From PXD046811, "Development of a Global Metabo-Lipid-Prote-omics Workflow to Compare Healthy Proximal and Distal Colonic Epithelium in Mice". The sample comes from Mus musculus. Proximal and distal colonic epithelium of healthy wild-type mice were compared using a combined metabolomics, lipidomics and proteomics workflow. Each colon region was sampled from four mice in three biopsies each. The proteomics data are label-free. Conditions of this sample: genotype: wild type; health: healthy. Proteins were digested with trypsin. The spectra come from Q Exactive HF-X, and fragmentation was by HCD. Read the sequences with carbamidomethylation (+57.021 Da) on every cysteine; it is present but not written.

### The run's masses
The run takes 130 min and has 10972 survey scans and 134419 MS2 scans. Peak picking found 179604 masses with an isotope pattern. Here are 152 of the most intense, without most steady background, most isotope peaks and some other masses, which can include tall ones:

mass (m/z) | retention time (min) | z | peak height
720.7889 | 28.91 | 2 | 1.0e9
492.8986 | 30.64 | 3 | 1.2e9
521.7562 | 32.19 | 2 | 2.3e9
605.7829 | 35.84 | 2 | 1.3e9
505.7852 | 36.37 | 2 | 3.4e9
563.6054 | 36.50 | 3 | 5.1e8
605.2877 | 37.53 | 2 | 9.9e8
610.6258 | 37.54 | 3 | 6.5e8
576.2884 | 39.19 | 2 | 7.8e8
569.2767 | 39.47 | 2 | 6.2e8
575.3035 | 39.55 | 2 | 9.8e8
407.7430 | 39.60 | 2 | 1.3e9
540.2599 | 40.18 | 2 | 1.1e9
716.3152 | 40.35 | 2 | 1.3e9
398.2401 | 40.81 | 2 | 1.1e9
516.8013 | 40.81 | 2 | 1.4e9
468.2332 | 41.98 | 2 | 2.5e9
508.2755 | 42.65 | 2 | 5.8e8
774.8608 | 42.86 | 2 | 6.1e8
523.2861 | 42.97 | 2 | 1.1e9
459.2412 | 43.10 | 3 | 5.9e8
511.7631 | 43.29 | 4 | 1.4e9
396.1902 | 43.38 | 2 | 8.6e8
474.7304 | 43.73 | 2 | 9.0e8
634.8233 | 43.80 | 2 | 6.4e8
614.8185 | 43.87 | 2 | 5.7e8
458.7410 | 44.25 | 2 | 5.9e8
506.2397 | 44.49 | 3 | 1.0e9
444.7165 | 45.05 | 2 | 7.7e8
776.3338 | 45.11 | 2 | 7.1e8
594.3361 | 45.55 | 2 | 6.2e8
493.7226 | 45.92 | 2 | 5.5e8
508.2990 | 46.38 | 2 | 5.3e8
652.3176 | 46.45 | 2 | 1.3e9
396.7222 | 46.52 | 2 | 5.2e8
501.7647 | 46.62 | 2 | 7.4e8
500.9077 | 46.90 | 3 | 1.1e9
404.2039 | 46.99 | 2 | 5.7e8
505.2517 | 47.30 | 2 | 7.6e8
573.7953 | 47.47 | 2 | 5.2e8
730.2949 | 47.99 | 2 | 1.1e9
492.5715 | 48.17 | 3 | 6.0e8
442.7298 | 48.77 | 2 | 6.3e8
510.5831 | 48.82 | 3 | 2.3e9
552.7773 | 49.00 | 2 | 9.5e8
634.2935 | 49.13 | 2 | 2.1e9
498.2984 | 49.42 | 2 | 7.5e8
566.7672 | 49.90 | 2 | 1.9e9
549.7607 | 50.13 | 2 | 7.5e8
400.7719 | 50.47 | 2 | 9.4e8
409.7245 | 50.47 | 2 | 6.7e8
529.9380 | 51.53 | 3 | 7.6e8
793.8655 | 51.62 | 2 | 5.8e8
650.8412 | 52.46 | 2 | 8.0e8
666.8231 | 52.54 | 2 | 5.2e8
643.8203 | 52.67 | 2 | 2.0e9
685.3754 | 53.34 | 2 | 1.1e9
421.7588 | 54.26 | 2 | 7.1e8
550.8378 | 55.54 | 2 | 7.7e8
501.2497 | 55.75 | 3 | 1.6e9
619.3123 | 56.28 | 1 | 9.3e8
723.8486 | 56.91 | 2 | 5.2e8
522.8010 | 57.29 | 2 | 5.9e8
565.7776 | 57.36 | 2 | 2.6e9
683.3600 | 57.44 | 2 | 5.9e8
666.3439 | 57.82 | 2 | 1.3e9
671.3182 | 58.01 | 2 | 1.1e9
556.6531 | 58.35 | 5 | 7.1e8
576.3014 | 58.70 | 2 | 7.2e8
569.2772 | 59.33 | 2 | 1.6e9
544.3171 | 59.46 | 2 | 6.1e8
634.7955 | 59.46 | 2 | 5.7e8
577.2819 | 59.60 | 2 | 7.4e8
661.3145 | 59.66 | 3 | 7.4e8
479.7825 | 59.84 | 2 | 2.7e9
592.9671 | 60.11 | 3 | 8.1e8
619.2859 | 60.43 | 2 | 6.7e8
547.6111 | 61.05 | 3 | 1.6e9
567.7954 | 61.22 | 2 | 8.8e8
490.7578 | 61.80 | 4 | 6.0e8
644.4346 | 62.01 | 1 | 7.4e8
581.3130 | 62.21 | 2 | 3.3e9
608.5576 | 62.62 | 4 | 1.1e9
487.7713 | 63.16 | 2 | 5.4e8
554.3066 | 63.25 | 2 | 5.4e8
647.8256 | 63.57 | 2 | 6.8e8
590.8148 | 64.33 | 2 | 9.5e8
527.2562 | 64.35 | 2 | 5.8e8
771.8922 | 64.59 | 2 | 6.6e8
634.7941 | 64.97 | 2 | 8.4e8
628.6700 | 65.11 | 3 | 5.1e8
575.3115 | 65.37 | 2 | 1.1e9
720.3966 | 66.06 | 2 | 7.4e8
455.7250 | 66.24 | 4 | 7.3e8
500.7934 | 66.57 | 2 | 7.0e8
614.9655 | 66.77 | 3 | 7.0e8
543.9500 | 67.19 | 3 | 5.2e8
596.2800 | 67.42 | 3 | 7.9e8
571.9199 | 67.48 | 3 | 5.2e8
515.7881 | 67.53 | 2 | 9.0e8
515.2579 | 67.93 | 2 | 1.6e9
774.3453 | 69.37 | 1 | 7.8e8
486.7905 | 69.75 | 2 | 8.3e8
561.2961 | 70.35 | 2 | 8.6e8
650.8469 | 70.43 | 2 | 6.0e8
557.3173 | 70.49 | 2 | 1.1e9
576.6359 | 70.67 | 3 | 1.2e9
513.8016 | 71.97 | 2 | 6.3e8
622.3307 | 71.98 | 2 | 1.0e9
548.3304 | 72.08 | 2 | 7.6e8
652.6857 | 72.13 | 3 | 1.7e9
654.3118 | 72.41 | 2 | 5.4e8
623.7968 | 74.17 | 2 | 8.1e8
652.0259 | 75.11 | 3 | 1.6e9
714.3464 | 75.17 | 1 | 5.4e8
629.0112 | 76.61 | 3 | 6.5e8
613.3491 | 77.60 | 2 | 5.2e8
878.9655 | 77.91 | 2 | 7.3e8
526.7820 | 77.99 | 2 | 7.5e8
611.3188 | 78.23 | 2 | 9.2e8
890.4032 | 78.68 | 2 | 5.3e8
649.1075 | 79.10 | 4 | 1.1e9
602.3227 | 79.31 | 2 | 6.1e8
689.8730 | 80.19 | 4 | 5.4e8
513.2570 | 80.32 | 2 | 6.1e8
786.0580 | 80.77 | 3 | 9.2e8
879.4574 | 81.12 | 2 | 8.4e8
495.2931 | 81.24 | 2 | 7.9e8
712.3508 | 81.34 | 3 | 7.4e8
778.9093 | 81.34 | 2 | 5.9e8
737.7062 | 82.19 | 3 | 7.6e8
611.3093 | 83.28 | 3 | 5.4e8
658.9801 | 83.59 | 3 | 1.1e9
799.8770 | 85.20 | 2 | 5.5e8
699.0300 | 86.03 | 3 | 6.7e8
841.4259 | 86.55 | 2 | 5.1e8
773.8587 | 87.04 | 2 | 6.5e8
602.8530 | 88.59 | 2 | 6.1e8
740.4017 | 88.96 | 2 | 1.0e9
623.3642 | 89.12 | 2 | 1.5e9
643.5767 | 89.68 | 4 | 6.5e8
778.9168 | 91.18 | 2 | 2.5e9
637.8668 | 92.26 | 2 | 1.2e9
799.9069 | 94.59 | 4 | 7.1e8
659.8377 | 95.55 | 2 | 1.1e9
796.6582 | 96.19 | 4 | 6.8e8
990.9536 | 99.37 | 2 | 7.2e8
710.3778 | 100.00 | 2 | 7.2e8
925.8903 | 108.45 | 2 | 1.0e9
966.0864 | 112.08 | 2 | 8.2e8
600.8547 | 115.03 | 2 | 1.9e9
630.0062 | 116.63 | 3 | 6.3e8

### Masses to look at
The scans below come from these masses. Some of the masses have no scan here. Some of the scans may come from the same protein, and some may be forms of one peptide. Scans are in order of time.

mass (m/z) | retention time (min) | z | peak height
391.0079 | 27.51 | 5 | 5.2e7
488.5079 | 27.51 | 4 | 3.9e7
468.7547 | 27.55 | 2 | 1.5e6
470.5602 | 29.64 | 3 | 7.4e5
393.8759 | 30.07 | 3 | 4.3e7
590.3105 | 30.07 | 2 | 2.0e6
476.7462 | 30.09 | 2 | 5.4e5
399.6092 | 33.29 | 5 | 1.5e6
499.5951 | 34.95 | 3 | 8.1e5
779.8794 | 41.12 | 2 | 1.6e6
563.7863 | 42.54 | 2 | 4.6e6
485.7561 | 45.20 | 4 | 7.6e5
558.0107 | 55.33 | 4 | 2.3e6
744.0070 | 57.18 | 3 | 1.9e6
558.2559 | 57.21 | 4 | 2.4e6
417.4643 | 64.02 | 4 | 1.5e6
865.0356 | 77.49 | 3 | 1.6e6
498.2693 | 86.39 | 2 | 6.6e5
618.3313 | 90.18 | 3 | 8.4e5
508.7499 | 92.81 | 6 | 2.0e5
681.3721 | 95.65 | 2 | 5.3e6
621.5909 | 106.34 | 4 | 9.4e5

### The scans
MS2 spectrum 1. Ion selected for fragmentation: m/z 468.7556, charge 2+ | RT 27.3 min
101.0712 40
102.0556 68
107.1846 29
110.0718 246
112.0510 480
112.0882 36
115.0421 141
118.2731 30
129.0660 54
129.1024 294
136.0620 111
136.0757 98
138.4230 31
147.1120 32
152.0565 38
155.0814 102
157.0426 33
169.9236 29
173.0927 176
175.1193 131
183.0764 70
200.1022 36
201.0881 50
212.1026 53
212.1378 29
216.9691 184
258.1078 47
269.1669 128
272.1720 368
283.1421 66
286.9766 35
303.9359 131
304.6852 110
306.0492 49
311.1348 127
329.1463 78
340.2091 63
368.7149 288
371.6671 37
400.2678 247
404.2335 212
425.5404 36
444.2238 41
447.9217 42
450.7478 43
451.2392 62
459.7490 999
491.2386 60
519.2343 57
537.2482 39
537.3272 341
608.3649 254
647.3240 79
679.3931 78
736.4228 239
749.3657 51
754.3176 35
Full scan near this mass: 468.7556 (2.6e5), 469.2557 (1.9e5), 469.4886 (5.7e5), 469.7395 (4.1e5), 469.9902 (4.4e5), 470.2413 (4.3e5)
Peak labels: 175.1193 y1+; 272.1720 y2+; 400.2678 y3+; 537.3272 y4+; 269.1669 y4++; 608.3649 y5+; 304.6852 y5++; 736.4228 y7+; 368.7149 y7++; 404.2335 y8++; 201.0881 b2+; 258.1078 b3+; 329.1463 b4+; 537.2482 b6+; 183.0764 b2-H2O+; 311.1348 b4-H2O+; 519.2343 b6-H2O+; 647.3240 b7-H2O+; 102.0556 a1+; 173.0927 a2+; 459.7490 precursor-H2O++; 101.0712 int(AG-CO); 129.0660 int(AG); 200.1022 int(AGA); 110.0718 imm. H; 112.0882 imm. R-NH3
Best hit: EAGAAHKPR, probability 99%
Source protein: RIKEN cDNA 2200002D01 gene (2200002D01Rik, Q9D809)

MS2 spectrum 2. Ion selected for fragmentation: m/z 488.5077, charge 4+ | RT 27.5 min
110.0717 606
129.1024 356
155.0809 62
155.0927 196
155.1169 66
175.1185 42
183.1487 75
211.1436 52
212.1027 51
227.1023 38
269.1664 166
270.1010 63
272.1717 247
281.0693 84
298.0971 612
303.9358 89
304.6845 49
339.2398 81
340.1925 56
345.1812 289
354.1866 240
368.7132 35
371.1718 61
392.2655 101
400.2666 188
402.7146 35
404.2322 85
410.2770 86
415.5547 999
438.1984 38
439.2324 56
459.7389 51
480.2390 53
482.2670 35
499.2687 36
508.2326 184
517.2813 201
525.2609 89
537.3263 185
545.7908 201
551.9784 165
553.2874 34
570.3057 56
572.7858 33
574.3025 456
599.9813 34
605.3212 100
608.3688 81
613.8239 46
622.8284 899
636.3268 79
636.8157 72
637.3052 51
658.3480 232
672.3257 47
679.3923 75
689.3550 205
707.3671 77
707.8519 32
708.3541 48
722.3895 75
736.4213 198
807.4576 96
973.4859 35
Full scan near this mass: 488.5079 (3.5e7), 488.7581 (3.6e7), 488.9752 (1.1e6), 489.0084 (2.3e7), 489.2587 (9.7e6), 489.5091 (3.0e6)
Compared with scan 1, the neutral mass is about 1014.51 Da heavier. Recurring here: that scan's y3+, y4+, y4++, y5+, y5++, y7+, y7++ and y8++.
Peak labels: 175.1185 y1+; 272.1717 y2+; 400.2666 y3+; 537.3263 y4+; 269.1664 y4++; 608.3688 y5+; 304.6845 y5++; 679.3923 y6+; 736.4213 y7+; 368.7132 y7++; 807.4576 y8+; 404.2322 y8++; 517.2813 y10++; 545.7908 y11++; 574.3025 y12++; 622.8284 y13++; 415.5547 y13+++; 658.3480 y14++; 439.2324 y14+++; 722.3895 y15++; 551.9784 y17+++; 605.3212 y18+++; 298.0971 b2+; 508.2326 b4+; 636.3268 b5+; 707.3671 b6+; 354.1866 b6++; 402.7146 b7++; 459.7389 b9++; 572.7858 b11++; 636.8157 b13++; 672.3257 b14++; 707.8519 b15++; 613.8239 y13-H2O++; 689.3550 b6-H2O+; 345.1812 b6-H2O++; 270.1010 a2+; 480.2390 a4+; 155.0809 int(PG); 183.1487 int(PL-CO); 211.1436 int(PL); 212.1027 int(PGG); 227.1023 int(PE); 339.2398 int(PLK); 371.1718 int(CPL); 410.2770 int(PLKA); 438.1984 int(PGGPE); 499.2687 int(CPLK); 110.0717 imm. H; 708.3541 b15++ M+1
Best hit: HCPLKAPGGPEAGAAHKPR, probability 99%
Source protein: RIKEN cDNA 2200002D01 gene (2200002D01Rik, Q9D809)

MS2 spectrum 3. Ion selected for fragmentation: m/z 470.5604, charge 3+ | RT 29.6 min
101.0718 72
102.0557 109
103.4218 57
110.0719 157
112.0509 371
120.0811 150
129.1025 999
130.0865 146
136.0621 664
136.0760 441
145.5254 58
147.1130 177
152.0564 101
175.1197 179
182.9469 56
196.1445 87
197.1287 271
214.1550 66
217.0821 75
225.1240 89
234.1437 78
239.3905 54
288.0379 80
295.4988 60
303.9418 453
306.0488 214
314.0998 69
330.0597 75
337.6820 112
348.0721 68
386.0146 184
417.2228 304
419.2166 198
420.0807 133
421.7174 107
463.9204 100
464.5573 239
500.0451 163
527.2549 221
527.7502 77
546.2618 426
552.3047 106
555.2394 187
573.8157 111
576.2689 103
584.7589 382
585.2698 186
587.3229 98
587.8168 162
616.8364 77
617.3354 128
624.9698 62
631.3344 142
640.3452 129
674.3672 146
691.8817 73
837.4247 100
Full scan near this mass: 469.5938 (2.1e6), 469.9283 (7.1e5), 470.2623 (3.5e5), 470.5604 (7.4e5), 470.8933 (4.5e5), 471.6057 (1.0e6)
Peak labels: 175.1197 y1+; 417.2228 y4+; 546.2618 y5+; 674.3672 y6+; 337.6820 y6++; 837.4247 y7+; 419.2166 y7++; 527.2549 y9++; 225.1240 b2-NH3+; 555.2394 b5-H2O+; 101.0718 a1+; 214.1550 a2+; 464.5573 precursor-H2O+++; 102.0557 imm. E; 136.0760 imm. Y
Best hit: QLDSEYKEGGQR, probability 99%
Source protein: Transmembrane protein 19 (Tmem19, Q91W52)

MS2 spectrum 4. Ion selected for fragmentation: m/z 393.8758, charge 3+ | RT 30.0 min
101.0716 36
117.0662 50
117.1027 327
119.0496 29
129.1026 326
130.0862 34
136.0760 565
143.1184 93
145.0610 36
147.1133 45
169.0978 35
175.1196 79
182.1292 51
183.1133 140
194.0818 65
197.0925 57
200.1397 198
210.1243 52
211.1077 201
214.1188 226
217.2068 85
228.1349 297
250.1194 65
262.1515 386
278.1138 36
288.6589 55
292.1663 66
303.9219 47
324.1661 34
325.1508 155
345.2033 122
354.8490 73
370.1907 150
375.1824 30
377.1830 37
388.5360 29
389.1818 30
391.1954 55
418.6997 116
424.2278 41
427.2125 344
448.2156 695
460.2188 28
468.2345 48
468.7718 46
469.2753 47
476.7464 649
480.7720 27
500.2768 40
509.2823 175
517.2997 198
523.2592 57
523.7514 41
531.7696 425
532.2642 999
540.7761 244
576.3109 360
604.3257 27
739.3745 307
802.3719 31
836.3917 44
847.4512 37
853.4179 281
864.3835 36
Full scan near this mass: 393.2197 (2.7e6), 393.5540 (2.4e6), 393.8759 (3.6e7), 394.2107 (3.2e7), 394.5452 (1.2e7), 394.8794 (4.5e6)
Peak labels: 175.1196 y1+; 262.1515 y2+; 391.1954 y3+; 448.2156 y4+; 576.3109 y5+; 288.6589 y5++; 739.3745 y6+; 370.1907 y6++; 853.4179 y7+; 427.2125 y7++; 476.7464 y8++; 540.7761 y9++; 228.1349 b2+; 836.3917 y7-NH3+; 418.6997 y7-NH3++; 468.2345 y8-NH3++; 531.7696 y9-H2O++; 532.2642 y9-NH3++; 210.1243 b2-H2O+; 211.1077 b2-NH3+; 200.1397 a2+; 214.1188 int(VN); 250.1194 int(NY-CO); 278.1138 int(NY); 292.1663 int(YK); 377.1830 int(VNY); 101.0716 imm. Q; 136.0760 imm. Y
Best hit: VQVNYKGESR, probability 99%
Source protein: Heat shock 70 kDa protein 1A (Hspa1a, Q61696) (or a close relative)

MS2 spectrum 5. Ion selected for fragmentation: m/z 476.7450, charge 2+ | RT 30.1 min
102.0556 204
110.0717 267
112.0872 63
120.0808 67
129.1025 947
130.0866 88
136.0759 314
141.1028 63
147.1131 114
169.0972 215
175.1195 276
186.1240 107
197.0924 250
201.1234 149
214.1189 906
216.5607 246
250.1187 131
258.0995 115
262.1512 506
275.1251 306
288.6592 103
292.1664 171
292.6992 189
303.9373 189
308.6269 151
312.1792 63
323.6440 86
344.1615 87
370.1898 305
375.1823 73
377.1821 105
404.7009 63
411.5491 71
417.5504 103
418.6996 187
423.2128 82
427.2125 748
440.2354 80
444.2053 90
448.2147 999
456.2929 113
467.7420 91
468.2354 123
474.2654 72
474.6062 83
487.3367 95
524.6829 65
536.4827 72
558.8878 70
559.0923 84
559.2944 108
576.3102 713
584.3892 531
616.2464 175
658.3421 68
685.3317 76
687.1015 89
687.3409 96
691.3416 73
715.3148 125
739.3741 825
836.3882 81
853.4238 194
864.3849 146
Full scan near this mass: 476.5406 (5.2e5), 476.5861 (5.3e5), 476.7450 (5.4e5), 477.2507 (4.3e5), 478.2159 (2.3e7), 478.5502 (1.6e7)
Compared with scan 4, this peptide measures about 227.13 Da lighter. The two peak together, so the shorter may have broken off the longer in the ion source. Shared peaks include scan 4's y2+, y4+, y5+, y5++, y6+, y6++, y7+ and y7++.
Peak labels: 175.1195 y1+; 262.1512 y2+; 448.2147 y4+; 576.3102 y5+; 288.6592 y5++; 739.3741 y6+; 370.1898 y6++; 853.4238 y7+; 427.2125 y7++; 214.1189 b2+; 377.1821 b3+; 691.3416 b6+; 836.3882 y7-NH3+; 418.6996 y7-NH3++; 197.0924 b2-NH3+; 186.1240 a2+; 467.7420 precursor-H2O++; 468.2354 precursor-NH3++; 292.1664 int(YK); 102.0556 imm. E; 112.0872 imm. R-NH3; 136.0759 imm. Y
Best hit: VNYKGESR, probability 99%
Source protein: Heat shock 70 kDa protein 1A (Hspa1a, Q61696) (or a close relative)

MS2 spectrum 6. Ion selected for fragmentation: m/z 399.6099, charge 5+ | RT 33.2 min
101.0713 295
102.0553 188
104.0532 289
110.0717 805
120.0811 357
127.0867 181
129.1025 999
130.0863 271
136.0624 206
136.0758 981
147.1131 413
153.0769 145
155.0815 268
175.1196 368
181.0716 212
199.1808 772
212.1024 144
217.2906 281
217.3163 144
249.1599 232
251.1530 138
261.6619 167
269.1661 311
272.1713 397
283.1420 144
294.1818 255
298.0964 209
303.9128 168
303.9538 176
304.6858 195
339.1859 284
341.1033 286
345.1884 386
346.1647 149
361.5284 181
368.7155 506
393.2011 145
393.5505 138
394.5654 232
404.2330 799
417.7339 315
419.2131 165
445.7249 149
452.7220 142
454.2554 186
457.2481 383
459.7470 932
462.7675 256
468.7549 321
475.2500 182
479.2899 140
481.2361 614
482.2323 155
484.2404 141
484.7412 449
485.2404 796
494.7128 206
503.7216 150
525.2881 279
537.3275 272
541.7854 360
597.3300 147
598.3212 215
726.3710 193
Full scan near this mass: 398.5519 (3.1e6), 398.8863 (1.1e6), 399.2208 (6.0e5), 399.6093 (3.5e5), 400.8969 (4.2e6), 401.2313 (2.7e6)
Against scan 2, this peptide measures about 43.01 Da heavier. Shared peaks include scan 2's y1+, y2+, y4+, y4++, y5++, y7++ and y8++. Shifted by that mass, divided by the ion's charge: that scan's b2+ to 341.1033, b9++ to 481.2361.
Peak labels: 175.1196 y1+; 272.1713 y2+; 537.3275 y4+; 269.1661 y4++; 304.6858 y5++; 368.7155 y7++; 404.2330 y8++; 468.7549 y9++; 345.1884 y10+++; 181.0716 b1+; 341.1033 b2+; 283.1420 b7+++; 452.7220 b8++; 481.2361 b9++; 459.7470 y9-H2O++; 153.0769 a1+; 212.1024 int(PGG); 102.0553 imm. E; 110.0717 imm. H
Best hit: [+43.0058]-HCPLKAPGGPEAGAAHKPR, probability 85%
Source protein: RIKEN cDNA 2200002D01 gene (2200002D01Rik, Q9D809)

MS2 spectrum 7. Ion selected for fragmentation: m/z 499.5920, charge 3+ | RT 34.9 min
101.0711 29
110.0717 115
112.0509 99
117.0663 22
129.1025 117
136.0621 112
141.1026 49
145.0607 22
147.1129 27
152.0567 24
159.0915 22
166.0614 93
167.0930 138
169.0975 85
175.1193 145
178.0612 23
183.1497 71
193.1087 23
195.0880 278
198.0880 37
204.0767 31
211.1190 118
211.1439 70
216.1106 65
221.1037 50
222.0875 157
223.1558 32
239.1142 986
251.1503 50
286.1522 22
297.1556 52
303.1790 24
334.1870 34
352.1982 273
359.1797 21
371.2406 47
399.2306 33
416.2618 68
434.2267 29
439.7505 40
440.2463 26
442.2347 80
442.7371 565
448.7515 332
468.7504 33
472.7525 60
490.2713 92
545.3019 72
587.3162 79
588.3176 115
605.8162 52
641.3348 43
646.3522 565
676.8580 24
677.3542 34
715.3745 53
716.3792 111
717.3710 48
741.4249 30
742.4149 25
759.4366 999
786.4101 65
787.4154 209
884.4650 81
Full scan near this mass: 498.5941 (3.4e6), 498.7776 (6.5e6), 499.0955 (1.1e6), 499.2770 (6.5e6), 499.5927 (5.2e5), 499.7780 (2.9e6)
Peak labels: 147.1129 y1+; 448.7515 y7++; 605.8162 y9++; 641.3348 y10++; 676.8580 y11++; 145.0607 b2+; 129.1025 y1-H2O+; 439.7505 y7-H2O++; 198.0880 b3-H2O+; 117.0663 a2+; 101.0711 imm. Q; 110.0717 imm. H; 159.0915 imm. W; 677.3542 y11++ M+1
Best hit: GSAAWQEHLKQNK, probability 70%; else GSAAWQHELKQNK, probability 20%
Two adjacent residues could be the other way round.
Source protein: Bifunctional glutamate/proline--tRNA ligase (Eprs1, Q8CGC7), if the peptide is right
Probable co-eluting peptide: THLTELQR, charge 2, m/z 499.28; its peaks: 175.1193 y1+; 239.1142 b2+; 303.1790 y2+; 352.1982 b3+; 416.2618 y3+; 545.3019 y4+; 646.3522 y5+; 759.4366 y6+

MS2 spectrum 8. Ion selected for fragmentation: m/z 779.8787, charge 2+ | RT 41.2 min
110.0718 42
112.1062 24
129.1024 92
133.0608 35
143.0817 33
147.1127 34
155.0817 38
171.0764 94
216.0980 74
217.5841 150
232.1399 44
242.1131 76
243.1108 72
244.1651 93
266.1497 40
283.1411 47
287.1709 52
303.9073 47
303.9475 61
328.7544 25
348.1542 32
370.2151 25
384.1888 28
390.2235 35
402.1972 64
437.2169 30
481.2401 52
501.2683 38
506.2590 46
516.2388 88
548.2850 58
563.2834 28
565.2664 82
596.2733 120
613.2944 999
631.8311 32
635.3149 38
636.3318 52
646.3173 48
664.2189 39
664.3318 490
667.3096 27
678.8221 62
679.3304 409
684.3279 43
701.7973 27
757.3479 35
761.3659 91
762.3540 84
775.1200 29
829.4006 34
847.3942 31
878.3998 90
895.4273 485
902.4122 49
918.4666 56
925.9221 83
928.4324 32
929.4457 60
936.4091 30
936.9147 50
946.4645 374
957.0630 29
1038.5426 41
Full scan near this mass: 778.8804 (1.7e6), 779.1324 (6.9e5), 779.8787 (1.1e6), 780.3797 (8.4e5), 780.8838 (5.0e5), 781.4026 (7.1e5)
Peak labels: 133.0608 y1+; 348.1542 y3+; 516.2388 y5+; 613.2944 y6+; 895.4273 y9+; 287.1709 b3+; 402.1972 b4+; 565.2664 b5+; 664.3318 b6+; 946.4645 b9+; 243.1108 y2-H2O+; 596.2733 y6-NH3+; 878.3998 y9-NH3+; 384.1888 b4-H2O+; 646.3173 b6-H2O+; 929.4457 b9-NH3+; 636.3318 a6+; 918.4666 a9+; 155.0817 int(PG); 216.0980 int(SQ); 266.1497 int(PPA); 283.1411 int(PGQ); 481.2401 int(PPASQ); 506.2590 int(KDYV); 548.2850 int(PGQPPA)
Best hit: TGKDYVPGQPPASQN, probability 99%
Source protein: Bifunctional glutamate/proline--tRNA ligase (Eprs1, Q8CGC7)

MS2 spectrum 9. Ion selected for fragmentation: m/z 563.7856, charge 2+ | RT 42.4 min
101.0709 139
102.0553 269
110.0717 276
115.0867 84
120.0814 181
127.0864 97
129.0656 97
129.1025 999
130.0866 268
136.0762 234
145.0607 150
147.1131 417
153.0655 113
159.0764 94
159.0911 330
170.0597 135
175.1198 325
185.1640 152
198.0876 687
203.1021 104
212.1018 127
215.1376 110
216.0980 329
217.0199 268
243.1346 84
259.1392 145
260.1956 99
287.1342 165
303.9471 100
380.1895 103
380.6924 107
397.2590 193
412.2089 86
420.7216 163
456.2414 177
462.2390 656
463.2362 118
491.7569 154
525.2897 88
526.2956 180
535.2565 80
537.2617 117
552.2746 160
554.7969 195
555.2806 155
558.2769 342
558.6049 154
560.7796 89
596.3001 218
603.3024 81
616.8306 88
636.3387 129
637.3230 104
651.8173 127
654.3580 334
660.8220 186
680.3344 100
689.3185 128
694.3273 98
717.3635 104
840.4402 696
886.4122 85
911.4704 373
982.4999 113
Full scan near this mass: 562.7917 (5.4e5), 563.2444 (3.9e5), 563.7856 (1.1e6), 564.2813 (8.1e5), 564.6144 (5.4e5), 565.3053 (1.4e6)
Peak labels: 147.1131 y1+; 260.1956 y2+; 397.2590 y3+; 526.2956 y4+; 654.3580 y5+; 840.4402 y6+; 420.7216 y6++; 911.4704 y7+; 456.2414 y7++; 982.4999 y8+; 491.7569 y8++; 145.0607 b2+; 216.0980 b3+; 287.1342 b4+; 129.1025 y1-H2O+; 130.0866 y1-NH3+; 636.3387 y5-H2O+; 637.3230 y5-NH3+; 412.2089 y6-NH3++; 198.0876 b3-H2O+; 259.1392 a4+; 555.2806 precursor-NH3++; 159.0764 int(SA); 380.1895 int(EHL); 101.0709 imm. Q; 102.0553 imm. E; 110.0717 imm. H; 159.0911 imm. W
Best hit: GSAAWQEHLK, probability 99%
Source protein: Bifunctional glutamate/proline--tRNA ligase (Eprs1, Q8CGC7)

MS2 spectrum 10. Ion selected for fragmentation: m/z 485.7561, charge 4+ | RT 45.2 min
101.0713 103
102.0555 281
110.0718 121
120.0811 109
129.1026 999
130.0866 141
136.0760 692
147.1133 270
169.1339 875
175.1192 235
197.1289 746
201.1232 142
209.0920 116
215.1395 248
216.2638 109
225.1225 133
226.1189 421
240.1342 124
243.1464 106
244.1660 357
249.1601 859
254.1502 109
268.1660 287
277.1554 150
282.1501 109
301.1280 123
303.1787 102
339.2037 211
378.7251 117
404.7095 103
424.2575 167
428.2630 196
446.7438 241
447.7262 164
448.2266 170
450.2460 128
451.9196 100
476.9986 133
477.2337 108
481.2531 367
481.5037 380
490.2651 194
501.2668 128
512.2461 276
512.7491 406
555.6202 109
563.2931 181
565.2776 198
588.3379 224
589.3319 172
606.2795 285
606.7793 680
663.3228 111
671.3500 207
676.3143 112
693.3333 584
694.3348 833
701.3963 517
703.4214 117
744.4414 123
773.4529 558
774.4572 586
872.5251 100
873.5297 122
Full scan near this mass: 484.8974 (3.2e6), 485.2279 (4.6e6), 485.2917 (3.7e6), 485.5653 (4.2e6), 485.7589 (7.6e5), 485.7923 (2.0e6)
Peak labels: none
Best hit: unknown

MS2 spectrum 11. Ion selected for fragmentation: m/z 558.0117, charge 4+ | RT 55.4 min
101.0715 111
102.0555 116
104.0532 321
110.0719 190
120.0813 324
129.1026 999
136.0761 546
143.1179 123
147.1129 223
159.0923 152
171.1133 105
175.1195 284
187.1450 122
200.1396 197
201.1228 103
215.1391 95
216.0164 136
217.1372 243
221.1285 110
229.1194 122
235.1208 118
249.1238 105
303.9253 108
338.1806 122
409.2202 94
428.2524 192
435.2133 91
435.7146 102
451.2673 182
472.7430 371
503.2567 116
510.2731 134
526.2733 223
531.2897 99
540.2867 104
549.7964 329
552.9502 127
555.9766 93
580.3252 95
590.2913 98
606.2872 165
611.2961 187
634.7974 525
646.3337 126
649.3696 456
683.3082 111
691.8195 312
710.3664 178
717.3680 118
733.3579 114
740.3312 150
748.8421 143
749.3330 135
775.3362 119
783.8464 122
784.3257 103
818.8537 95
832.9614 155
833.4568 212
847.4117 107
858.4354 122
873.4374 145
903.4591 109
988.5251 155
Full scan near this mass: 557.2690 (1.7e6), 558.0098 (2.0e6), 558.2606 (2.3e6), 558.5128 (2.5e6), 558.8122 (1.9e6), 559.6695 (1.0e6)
Peak labels: 175.1195 y1+; 338.1806 y2+; 451.2673 y3+; 649.3696 y5+; 526.2733 y8++; 606.2872 y9++; 634.7974 y10++; 691.8195 y11++; 748.8421 y12++; 200.1396 b2+; 428.2524 b4+; 733.3579 b7+; 683.3082 y11-NH3++; 740.3312 y12-NH3++; 783.8464 y13-NH3++; 104.0532 imm. M; 136.0761 imm. Y
Best hit: AKIDMSSNNGCMRDPTLYR, probability 99%
Source protein: Bifunctional glutamate/proline--tRNA ligase (Eprs1, Q8CGC7)

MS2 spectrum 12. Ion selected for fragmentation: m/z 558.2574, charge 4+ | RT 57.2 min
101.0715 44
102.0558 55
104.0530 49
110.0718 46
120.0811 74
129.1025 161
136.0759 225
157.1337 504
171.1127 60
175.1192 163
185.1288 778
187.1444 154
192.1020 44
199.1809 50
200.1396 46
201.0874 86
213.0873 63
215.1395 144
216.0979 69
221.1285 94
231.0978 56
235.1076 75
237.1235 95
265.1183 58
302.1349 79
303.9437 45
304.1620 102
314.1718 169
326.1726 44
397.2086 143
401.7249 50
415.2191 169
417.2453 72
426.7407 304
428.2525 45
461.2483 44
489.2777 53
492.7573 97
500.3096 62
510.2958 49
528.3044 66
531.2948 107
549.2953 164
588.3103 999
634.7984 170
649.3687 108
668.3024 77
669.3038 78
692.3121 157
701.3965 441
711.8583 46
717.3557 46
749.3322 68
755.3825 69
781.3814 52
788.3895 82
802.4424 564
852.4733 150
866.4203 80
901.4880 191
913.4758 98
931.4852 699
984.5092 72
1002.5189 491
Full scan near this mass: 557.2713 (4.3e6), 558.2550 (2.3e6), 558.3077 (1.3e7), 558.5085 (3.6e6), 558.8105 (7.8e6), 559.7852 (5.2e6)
Against scan 11, the neutral mass is about 0.98 Da heavier. Shared peaks include that scan's b2+, b4+, y1+, y5+ and y10++. Moved by the same mass, divided by the ion's charge: scan 11's y11++ to 692.3121, y12++ to 749.3322.
Peak labels: 175.1192 y1+; 649.3687 y5+; 634.7984 y10++; 692.3121 y11++; 749.3322 y12++; 200.1396 b2+; 428.2525 b4+; 104.0530 imm. M; 136.0759 imm. Y
Best hit: AKIDMSSNN[+0.9840]GCMRDPTLYR, probability 90%
Source protein: Bifunctional glutamate/proline--tRNA ligase (Eprs1, Q8CGC7)

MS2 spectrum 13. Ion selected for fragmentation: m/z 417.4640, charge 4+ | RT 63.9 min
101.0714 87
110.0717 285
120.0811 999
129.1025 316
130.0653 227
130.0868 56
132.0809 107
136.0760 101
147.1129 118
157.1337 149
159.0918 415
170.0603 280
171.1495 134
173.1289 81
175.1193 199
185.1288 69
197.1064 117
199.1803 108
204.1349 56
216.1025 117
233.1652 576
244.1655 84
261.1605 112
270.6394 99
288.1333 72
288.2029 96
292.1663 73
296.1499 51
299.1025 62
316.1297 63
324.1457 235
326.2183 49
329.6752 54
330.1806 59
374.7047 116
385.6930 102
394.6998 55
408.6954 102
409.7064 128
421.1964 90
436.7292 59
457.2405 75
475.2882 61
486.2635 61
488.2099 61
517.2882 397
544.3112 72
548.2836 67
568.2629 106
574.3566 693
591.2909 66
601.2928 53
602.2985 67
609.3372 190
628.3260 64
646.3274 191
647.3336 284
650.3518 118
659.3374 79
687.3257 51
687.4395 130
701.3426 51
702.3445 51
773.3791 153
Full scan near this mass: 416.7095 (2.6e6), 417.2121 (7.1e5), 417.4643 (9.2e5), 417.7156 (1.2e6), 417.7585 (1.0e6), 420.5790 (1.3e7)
Peak labels: 147.1129 y1+; 244.1655 y2+; 544.3112 y5+; 659.3374 y6+; 773.3791 y7+; 436.7292 y8++; 486.2635 y9++; 324.1457 b2+; 421.1964 b3+; 568.2629 b4+; 129.1025 y1-H2O+; 130.0868 y1-NH3+; 296.1499 a2+; 101.0714 imm. Q; 110.0717 imm. H; 120.0811 imm. F; 159.0918 imm. W
Best hit: HWPFQVVNDGDKPK, probability 99%
Source protein: Heat shock 70 kDa protein 1A (Hspa1a, Q61696) (or a close relative)

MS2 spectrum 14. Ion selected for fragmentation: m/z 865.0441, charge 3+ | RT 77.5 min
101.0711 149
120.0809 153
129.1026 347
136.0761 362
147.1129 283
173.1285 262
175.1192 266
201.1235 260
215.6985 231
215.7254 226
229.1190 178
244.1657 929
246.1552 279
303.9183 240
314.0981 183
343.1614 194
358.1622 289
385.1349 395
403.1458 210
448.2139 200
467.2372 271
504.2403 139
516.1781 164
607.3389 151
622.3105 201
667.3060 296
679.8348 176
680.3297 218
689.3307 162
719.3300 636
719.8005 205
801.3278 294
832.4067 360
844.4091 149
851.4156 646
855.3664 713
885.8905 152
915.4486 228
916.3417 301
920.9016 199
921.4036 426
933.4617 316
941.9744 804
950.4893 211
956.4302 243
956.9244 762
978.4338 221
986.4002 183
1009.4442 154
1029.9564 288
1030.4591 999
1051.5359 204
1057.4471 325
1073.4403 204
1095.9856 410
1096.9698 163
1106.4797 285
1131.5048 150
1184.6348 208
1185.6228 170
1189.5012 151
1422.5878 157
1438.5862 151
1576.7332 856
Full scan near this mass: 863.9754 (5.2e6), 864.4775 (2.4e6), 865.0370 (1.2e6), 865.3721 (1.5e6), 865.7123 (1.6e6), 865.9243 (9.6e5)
Peak labels: 175.1192 y1+; 801.3278 y6+; 920.9016 y15++; 956.4302 y16++; 1029.9564 y17++; 403.1458 b4+; 314.0981 b3-H2O+; 385.1349 b4-H2O+; 516.1781 b5-H2O+; 120.0809 imm. F; 921.4036 y15++ M+1; 956.9244 y16++ M+1; 1030.4591 y17++ M+1
Best hit: ESDAMFAAERAPDWVDAEECHR selected as M+1, probability 90%
Source protein: Hepatocyte growth factor-regulated tyrosine kinase substrate (Hgs, Q99LI8)

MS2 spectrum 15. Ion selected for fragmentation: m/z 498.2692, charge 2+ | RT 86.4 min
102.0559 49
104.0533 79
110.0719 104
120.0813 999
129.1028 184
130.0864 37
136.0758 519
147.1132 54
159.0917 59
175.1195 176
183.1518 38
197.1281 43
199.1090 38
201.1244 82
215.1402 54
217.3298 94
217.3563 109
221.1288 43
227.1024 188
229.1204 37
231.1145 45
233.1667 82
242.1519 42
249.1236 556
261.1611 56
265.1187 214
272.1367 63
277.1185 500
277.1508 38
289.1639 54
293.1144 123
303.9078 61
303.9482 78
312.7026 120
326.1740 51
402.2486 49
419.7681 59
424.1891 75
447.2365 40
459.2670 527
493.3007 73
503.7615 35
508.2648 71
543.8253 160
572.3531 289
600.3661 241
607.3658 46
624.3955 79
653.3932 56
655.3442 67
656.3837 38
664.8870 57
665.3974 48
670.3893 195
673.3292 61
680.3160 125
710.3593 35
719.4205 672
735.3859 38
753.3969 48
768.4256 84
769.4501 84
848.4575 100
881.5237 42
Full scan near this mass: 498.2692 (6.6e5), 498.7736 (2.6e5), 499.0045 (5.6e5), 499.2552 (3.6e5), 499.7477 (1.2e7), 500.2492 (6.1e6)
Peak labels: 175.1195 y1+; 289.1639 y2+; 402.2486 y3+; 459.2670 y4+; 572.3531 y5+; 719.4205 y6+; 848.4575 y7+; 277.1185 b2+; 424.1891 b3+; 272.1367 y2-NH3+; 249.1236 a2+; 233.1667 int(FL-CO); 261.1611 int(FL); 102.0559 imm. E; 120.0813 imm. F
Best hit: FEFLGINR, probability 99%
Source protein: Formin-binding protein 4 (Fnbp4, Q6ZQ03)

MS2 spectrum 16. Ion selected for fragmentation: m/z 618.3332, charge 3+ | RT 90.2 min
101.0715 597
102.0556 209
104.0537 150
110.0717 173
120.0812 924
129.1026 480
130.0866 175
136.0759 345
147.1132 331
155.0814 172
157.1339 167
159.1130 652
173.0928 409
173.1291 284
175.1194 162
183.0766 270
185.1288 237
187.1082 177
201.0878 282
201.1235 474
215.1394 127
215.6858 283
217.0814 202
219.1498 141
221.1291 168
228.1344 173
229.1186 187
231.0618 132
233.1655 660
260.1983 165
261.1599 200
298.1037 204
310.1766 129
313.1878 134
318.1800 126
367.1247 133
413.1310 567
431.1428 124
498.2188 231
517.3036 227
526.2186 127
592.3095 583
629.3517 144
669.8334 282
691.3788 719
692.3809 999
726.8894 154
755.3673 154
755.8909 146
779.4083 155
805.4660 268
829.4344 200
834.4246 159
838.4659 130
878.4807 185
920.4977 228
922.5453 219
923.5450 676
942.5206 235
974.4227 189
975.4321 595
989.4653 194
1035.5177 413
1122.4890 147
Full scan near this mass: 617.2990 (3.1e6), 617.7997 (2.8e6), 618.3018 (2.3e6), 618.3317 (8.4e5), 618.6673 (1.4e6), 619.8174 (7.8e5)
Peak labels: 147.1132 y1+; 310.1766 y2+; 838.4659 y7+; 726.8894 y12++; 201.1235 b2+; 129.1026 y1-H2O+; 130.0866 y1-NH3+; 173.1291 a2+; 102.0556 imm. E; 136.0759 imm. Y
Best hit: VTEAVECLLSLKAEYK, probability 90%
Source protein: Bifunctional glutamate/proline--tRNA ligase (Eprs1, Q8CGC7)

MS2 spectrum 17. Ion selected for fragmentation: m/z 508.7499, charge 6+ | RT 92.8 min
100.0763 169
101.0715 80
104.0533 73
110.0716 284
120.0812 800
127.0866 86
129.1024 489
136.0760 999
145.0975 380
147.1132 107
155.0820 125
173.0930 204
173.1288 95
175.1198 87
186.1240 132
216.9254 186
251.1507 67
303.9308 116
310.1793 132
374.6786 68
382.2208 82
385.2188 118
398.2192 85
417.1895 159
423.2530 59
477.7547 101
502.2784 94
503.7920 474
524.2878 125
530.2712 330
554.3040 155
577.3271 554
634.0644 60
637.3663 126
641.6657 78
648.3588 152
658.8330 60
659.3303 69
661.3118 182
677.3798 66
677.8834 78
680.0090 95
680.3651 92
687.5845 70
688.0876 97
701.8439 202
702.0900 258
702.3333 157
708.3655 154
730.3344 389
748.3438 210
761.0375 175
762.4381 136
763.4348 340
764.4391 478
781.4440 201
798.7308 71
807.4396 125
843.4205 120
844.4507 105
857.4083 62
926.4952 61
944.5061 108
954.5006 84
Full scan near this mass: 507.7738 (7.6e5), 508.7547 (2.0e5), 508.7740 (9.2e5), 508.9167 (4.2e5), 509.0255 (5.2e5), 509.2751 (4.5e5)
Peak labels: 175.1198 y1+; 708.3655 y5+; 807.4396 y6+; 954.5006 y7+; 477.7547 y7++; 554.3040 y13+++; 641.6657 y15+++; 680.0090 y16+++; 761.0375 y19+++; 798.7308 y20+++; 173.0930 b2+; 155.0820 b2-H2O+; 145.0975 a2+; 110.0716 imm. H; 120.0812 imm. F
Best hit: ATAGDTHLGGEDFDNRLVSHFVEEFKR, probability 90%
Source protein: Heat shock 70 kDa protein 1A (Hspa1a, Q61696) (or a close relative)

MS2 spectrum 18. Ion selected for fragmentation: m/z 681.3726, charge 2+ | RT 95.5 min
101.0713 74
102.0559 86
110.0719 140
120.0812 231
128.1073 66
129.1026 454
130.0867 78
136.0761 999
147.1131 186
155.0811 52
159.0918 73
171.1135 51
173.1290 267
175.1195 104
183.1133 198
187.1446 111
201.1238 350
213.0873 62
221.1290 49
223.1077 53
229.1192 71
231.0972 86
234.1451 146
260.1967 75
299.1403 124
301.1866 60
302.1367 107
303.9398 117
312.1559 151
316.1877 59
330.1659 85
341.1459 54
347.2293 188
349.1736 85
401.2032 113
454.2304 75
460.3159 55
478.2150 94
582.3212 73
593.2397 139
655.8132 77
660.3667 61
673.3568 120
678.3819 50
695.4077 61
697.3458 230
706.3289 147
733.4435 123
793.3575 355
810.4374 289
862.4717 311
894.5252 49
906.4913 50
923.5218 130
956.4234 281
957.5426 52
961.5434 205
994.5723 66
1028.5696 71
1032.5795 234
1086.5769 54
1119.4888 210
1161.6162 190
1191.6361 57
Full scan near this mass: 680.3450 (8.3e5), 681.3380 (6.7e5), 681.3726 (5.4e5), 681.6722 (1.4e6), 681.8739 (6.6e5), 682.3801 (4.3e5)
Peak labels: 147.1131 y1+; 260.1967 y2+; 347.2293 y3+; 460.3159 y4+; 862.4717 y7+; 961.5434 y8+; 1032.5795 y9+; 1161.6162 y10+; 201.1238 b2+; 330.1659 b3+; 401.2032 b4+; 129.1026 y1-H2O+; 130.0867 y1-NH3+; 183.1133 b2-H2O+; 312.1559 b3-H2O+; 173.1290 a2+; 302.1367 int(TEA); 102.0559 imm. E
Best hit: VTEAVECLLSLK, probability 99%
Source protein: Bifunctional glutamate/proline--tRNA ligase (Eprs1, Q8CGC7)
Probable co-eluting peptide: DLKPENLLYYSLDEDSK, charge 3, m/z 681.34; its peaks: 229.1192 b2+; 234.1451 y2+; 349.1736 y3+; 478.2150 y4+; 593.2397 y5+; 706.3289 y6+; 793.3575 y7+; 810.4374 b7+; 923.5218 b8+; 956.4234 y8+; 1119.4888 y9+

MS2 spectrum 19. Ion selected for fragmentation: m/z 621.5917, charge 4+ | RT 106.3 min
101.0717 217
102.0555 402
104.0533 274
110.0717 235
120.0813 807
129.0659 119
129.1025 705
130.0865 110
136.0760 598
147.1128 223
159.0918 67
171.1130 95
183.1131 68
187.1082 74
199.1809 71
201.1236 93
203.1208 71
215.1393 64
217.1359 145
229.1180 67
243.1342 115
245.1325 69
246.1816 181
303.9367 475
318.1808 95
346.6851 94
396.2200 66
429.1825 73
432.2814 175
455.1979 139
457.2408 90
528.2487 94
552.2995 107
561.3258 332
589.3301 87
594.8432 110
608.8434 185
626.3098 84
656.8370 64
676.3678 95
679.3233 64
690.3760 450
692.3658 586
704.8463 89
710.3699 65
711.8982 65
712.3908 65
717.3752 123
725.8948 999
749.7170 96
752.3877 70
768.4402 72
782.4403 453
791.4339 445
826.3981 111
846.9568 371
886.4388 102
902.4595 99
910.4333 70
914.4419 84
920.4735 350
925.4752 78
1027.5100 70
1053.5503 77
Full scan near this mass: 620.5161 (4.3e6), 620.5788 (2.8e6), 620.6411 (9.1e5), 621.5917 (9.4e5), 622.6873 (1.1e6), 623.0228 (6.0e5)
Peak labels: 147.1128 y1+; 246.1816 y2+; 432.2814 y4+; 561.3258 y5+; 692.3658 y6+; 346.6851 y6++; 791.4339 y7+; 396.2200 y7++; 920.4735 y8+; 676.3678 y18+++; 457.2408 b4+; 552.2995 b10++; 608.8434 b11++; 690.3760 b12++; 725.8948 b13++; 782.4403 b14++; 846.9568 b15++; 129.1025 y1-H2O+; 130.0865 y1-NH3+; 902.4595 y8-H2O+; 717.3752 b13-NH3++; 171.1130 int(VA); 187.1082 int(SV); 201.1236 int(EV-CO); 215.1393 int(LE-CO); 229.1180 int(EV); 243.1342 int(LE); 102.0555 imm. E; 104.0533 imm. M; 110.0717 imm. H; 136.0760 imm. Y
Best hit: KVNDKNPHVALYALEVMESVVK, probability 99%
Source protein: Hepatocyte growth factor-regulated tyrosine kinase substrate (Hgs, Q99LI8)

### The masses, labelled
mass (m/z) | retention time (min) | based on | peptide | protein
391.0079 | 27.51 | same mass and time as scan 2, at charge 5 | HCPLKAPGGPEAGAAHKPR | RIKEN cDNA 2200002D01 gene (Q9D809)
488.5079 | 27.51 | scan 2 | HCPLKAPGGPEAGAAHKPR | RIKEN cDNA 2200002D01 gene (Q9D809)
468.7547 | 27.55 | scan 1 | EAGAAHKPR | RIKEN cDNA 2200002D01 gene (Q9D809)
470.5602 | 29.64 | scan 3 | QLDSEYKEGGQR | Tmem19
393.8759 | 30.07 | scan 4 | VQVNYKGESR | Hspa1a (or a close relative)
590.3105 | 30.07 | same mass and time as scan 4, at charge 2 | VQVNYKGESR | Hspa1a (or a close relative)
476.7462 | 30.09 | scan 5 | VNYKGESR | Hspa1a (or a close relative)
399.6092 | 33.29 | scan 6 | [+43.0058]-HCPLKAPGGPEAGAAHKPR | RIKEN cDNA 2200002D01 gene (Q9D809)
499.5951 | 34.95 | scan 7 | GSAAWQEHLKQNK (uncertain) | Eprs1, if the peptide is right
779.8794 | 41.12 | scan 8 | TGKDYVPGQPPASQN | Eprs1
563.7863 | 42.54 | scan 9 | GSAAWQEHLK | Eprs1
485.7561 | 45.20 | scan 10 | no label | -
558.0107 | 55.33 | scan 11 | AKIDMSSNNGCMRDPTLYR | Eprs1
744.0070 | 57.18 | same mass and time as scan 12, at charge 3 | AKIDMSSNN[+0.9840]GCMRDPTLYR | Eprs1
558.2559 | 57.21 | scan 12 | AKIDMSSNN[+0.9840]GCMRDPTLYR | Eprs1
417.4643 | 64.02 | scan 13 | HWPFQVVNDGDKPK | Hspa1a (or a close relative)
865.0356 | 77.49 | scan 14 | ESDAMFAAERAPDWVDAEECHR selected as M+1 | Hgs
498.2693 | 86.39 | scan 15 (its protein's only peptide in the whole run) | FEFLGINR | Fnbp4 (rests on one peptide)
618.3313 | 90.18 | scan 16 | VTEAVECLLSLKAEYK | Eprs1
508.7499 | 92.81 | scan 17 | ATAGDTHLGGEDFDNRLVSHFVEEFKR | Hspa1a (or a close relative)
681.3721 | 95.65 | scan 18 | VTEAVECLLSLK | Eprs1
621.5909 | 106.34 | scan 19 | KVNDKNPHVALYALEVMESVVK | Hgs

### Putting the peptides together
- Scans 1, 2 and 6: 2 peptides of RIKEN cDNA 2200002D01 gene (2200002D01Rik, Q9D809). These scans cover residues 27-45 of its 114 residues.
- Scans 4, 5, 13 and 17: 4 peptides of Heat shock 70 kDa protein 1A (Hspa1a, Q61696). These scans cover residues 89-112 and 221-247 of its 641 residues. Each could also come from a close relative.
- Scans 8, 9, 11, 12, 16 and 18: 5 peptides of Bifunctional glutamate/proline--tRNA ligase (Eprs1, Q8CGC7). These scans cover residues 130-139, 340-358, 850-865 and 868-882 of its 1512 residues. Scan 7 may belong here too.
- Scans 14 and 19: 2 peptides of Hepatocyte growth factor-regulated tyrosine kinase substrate (Hgs, Q99LI8). These scans cover residues 52-73 and 147-168 of its 775 residues.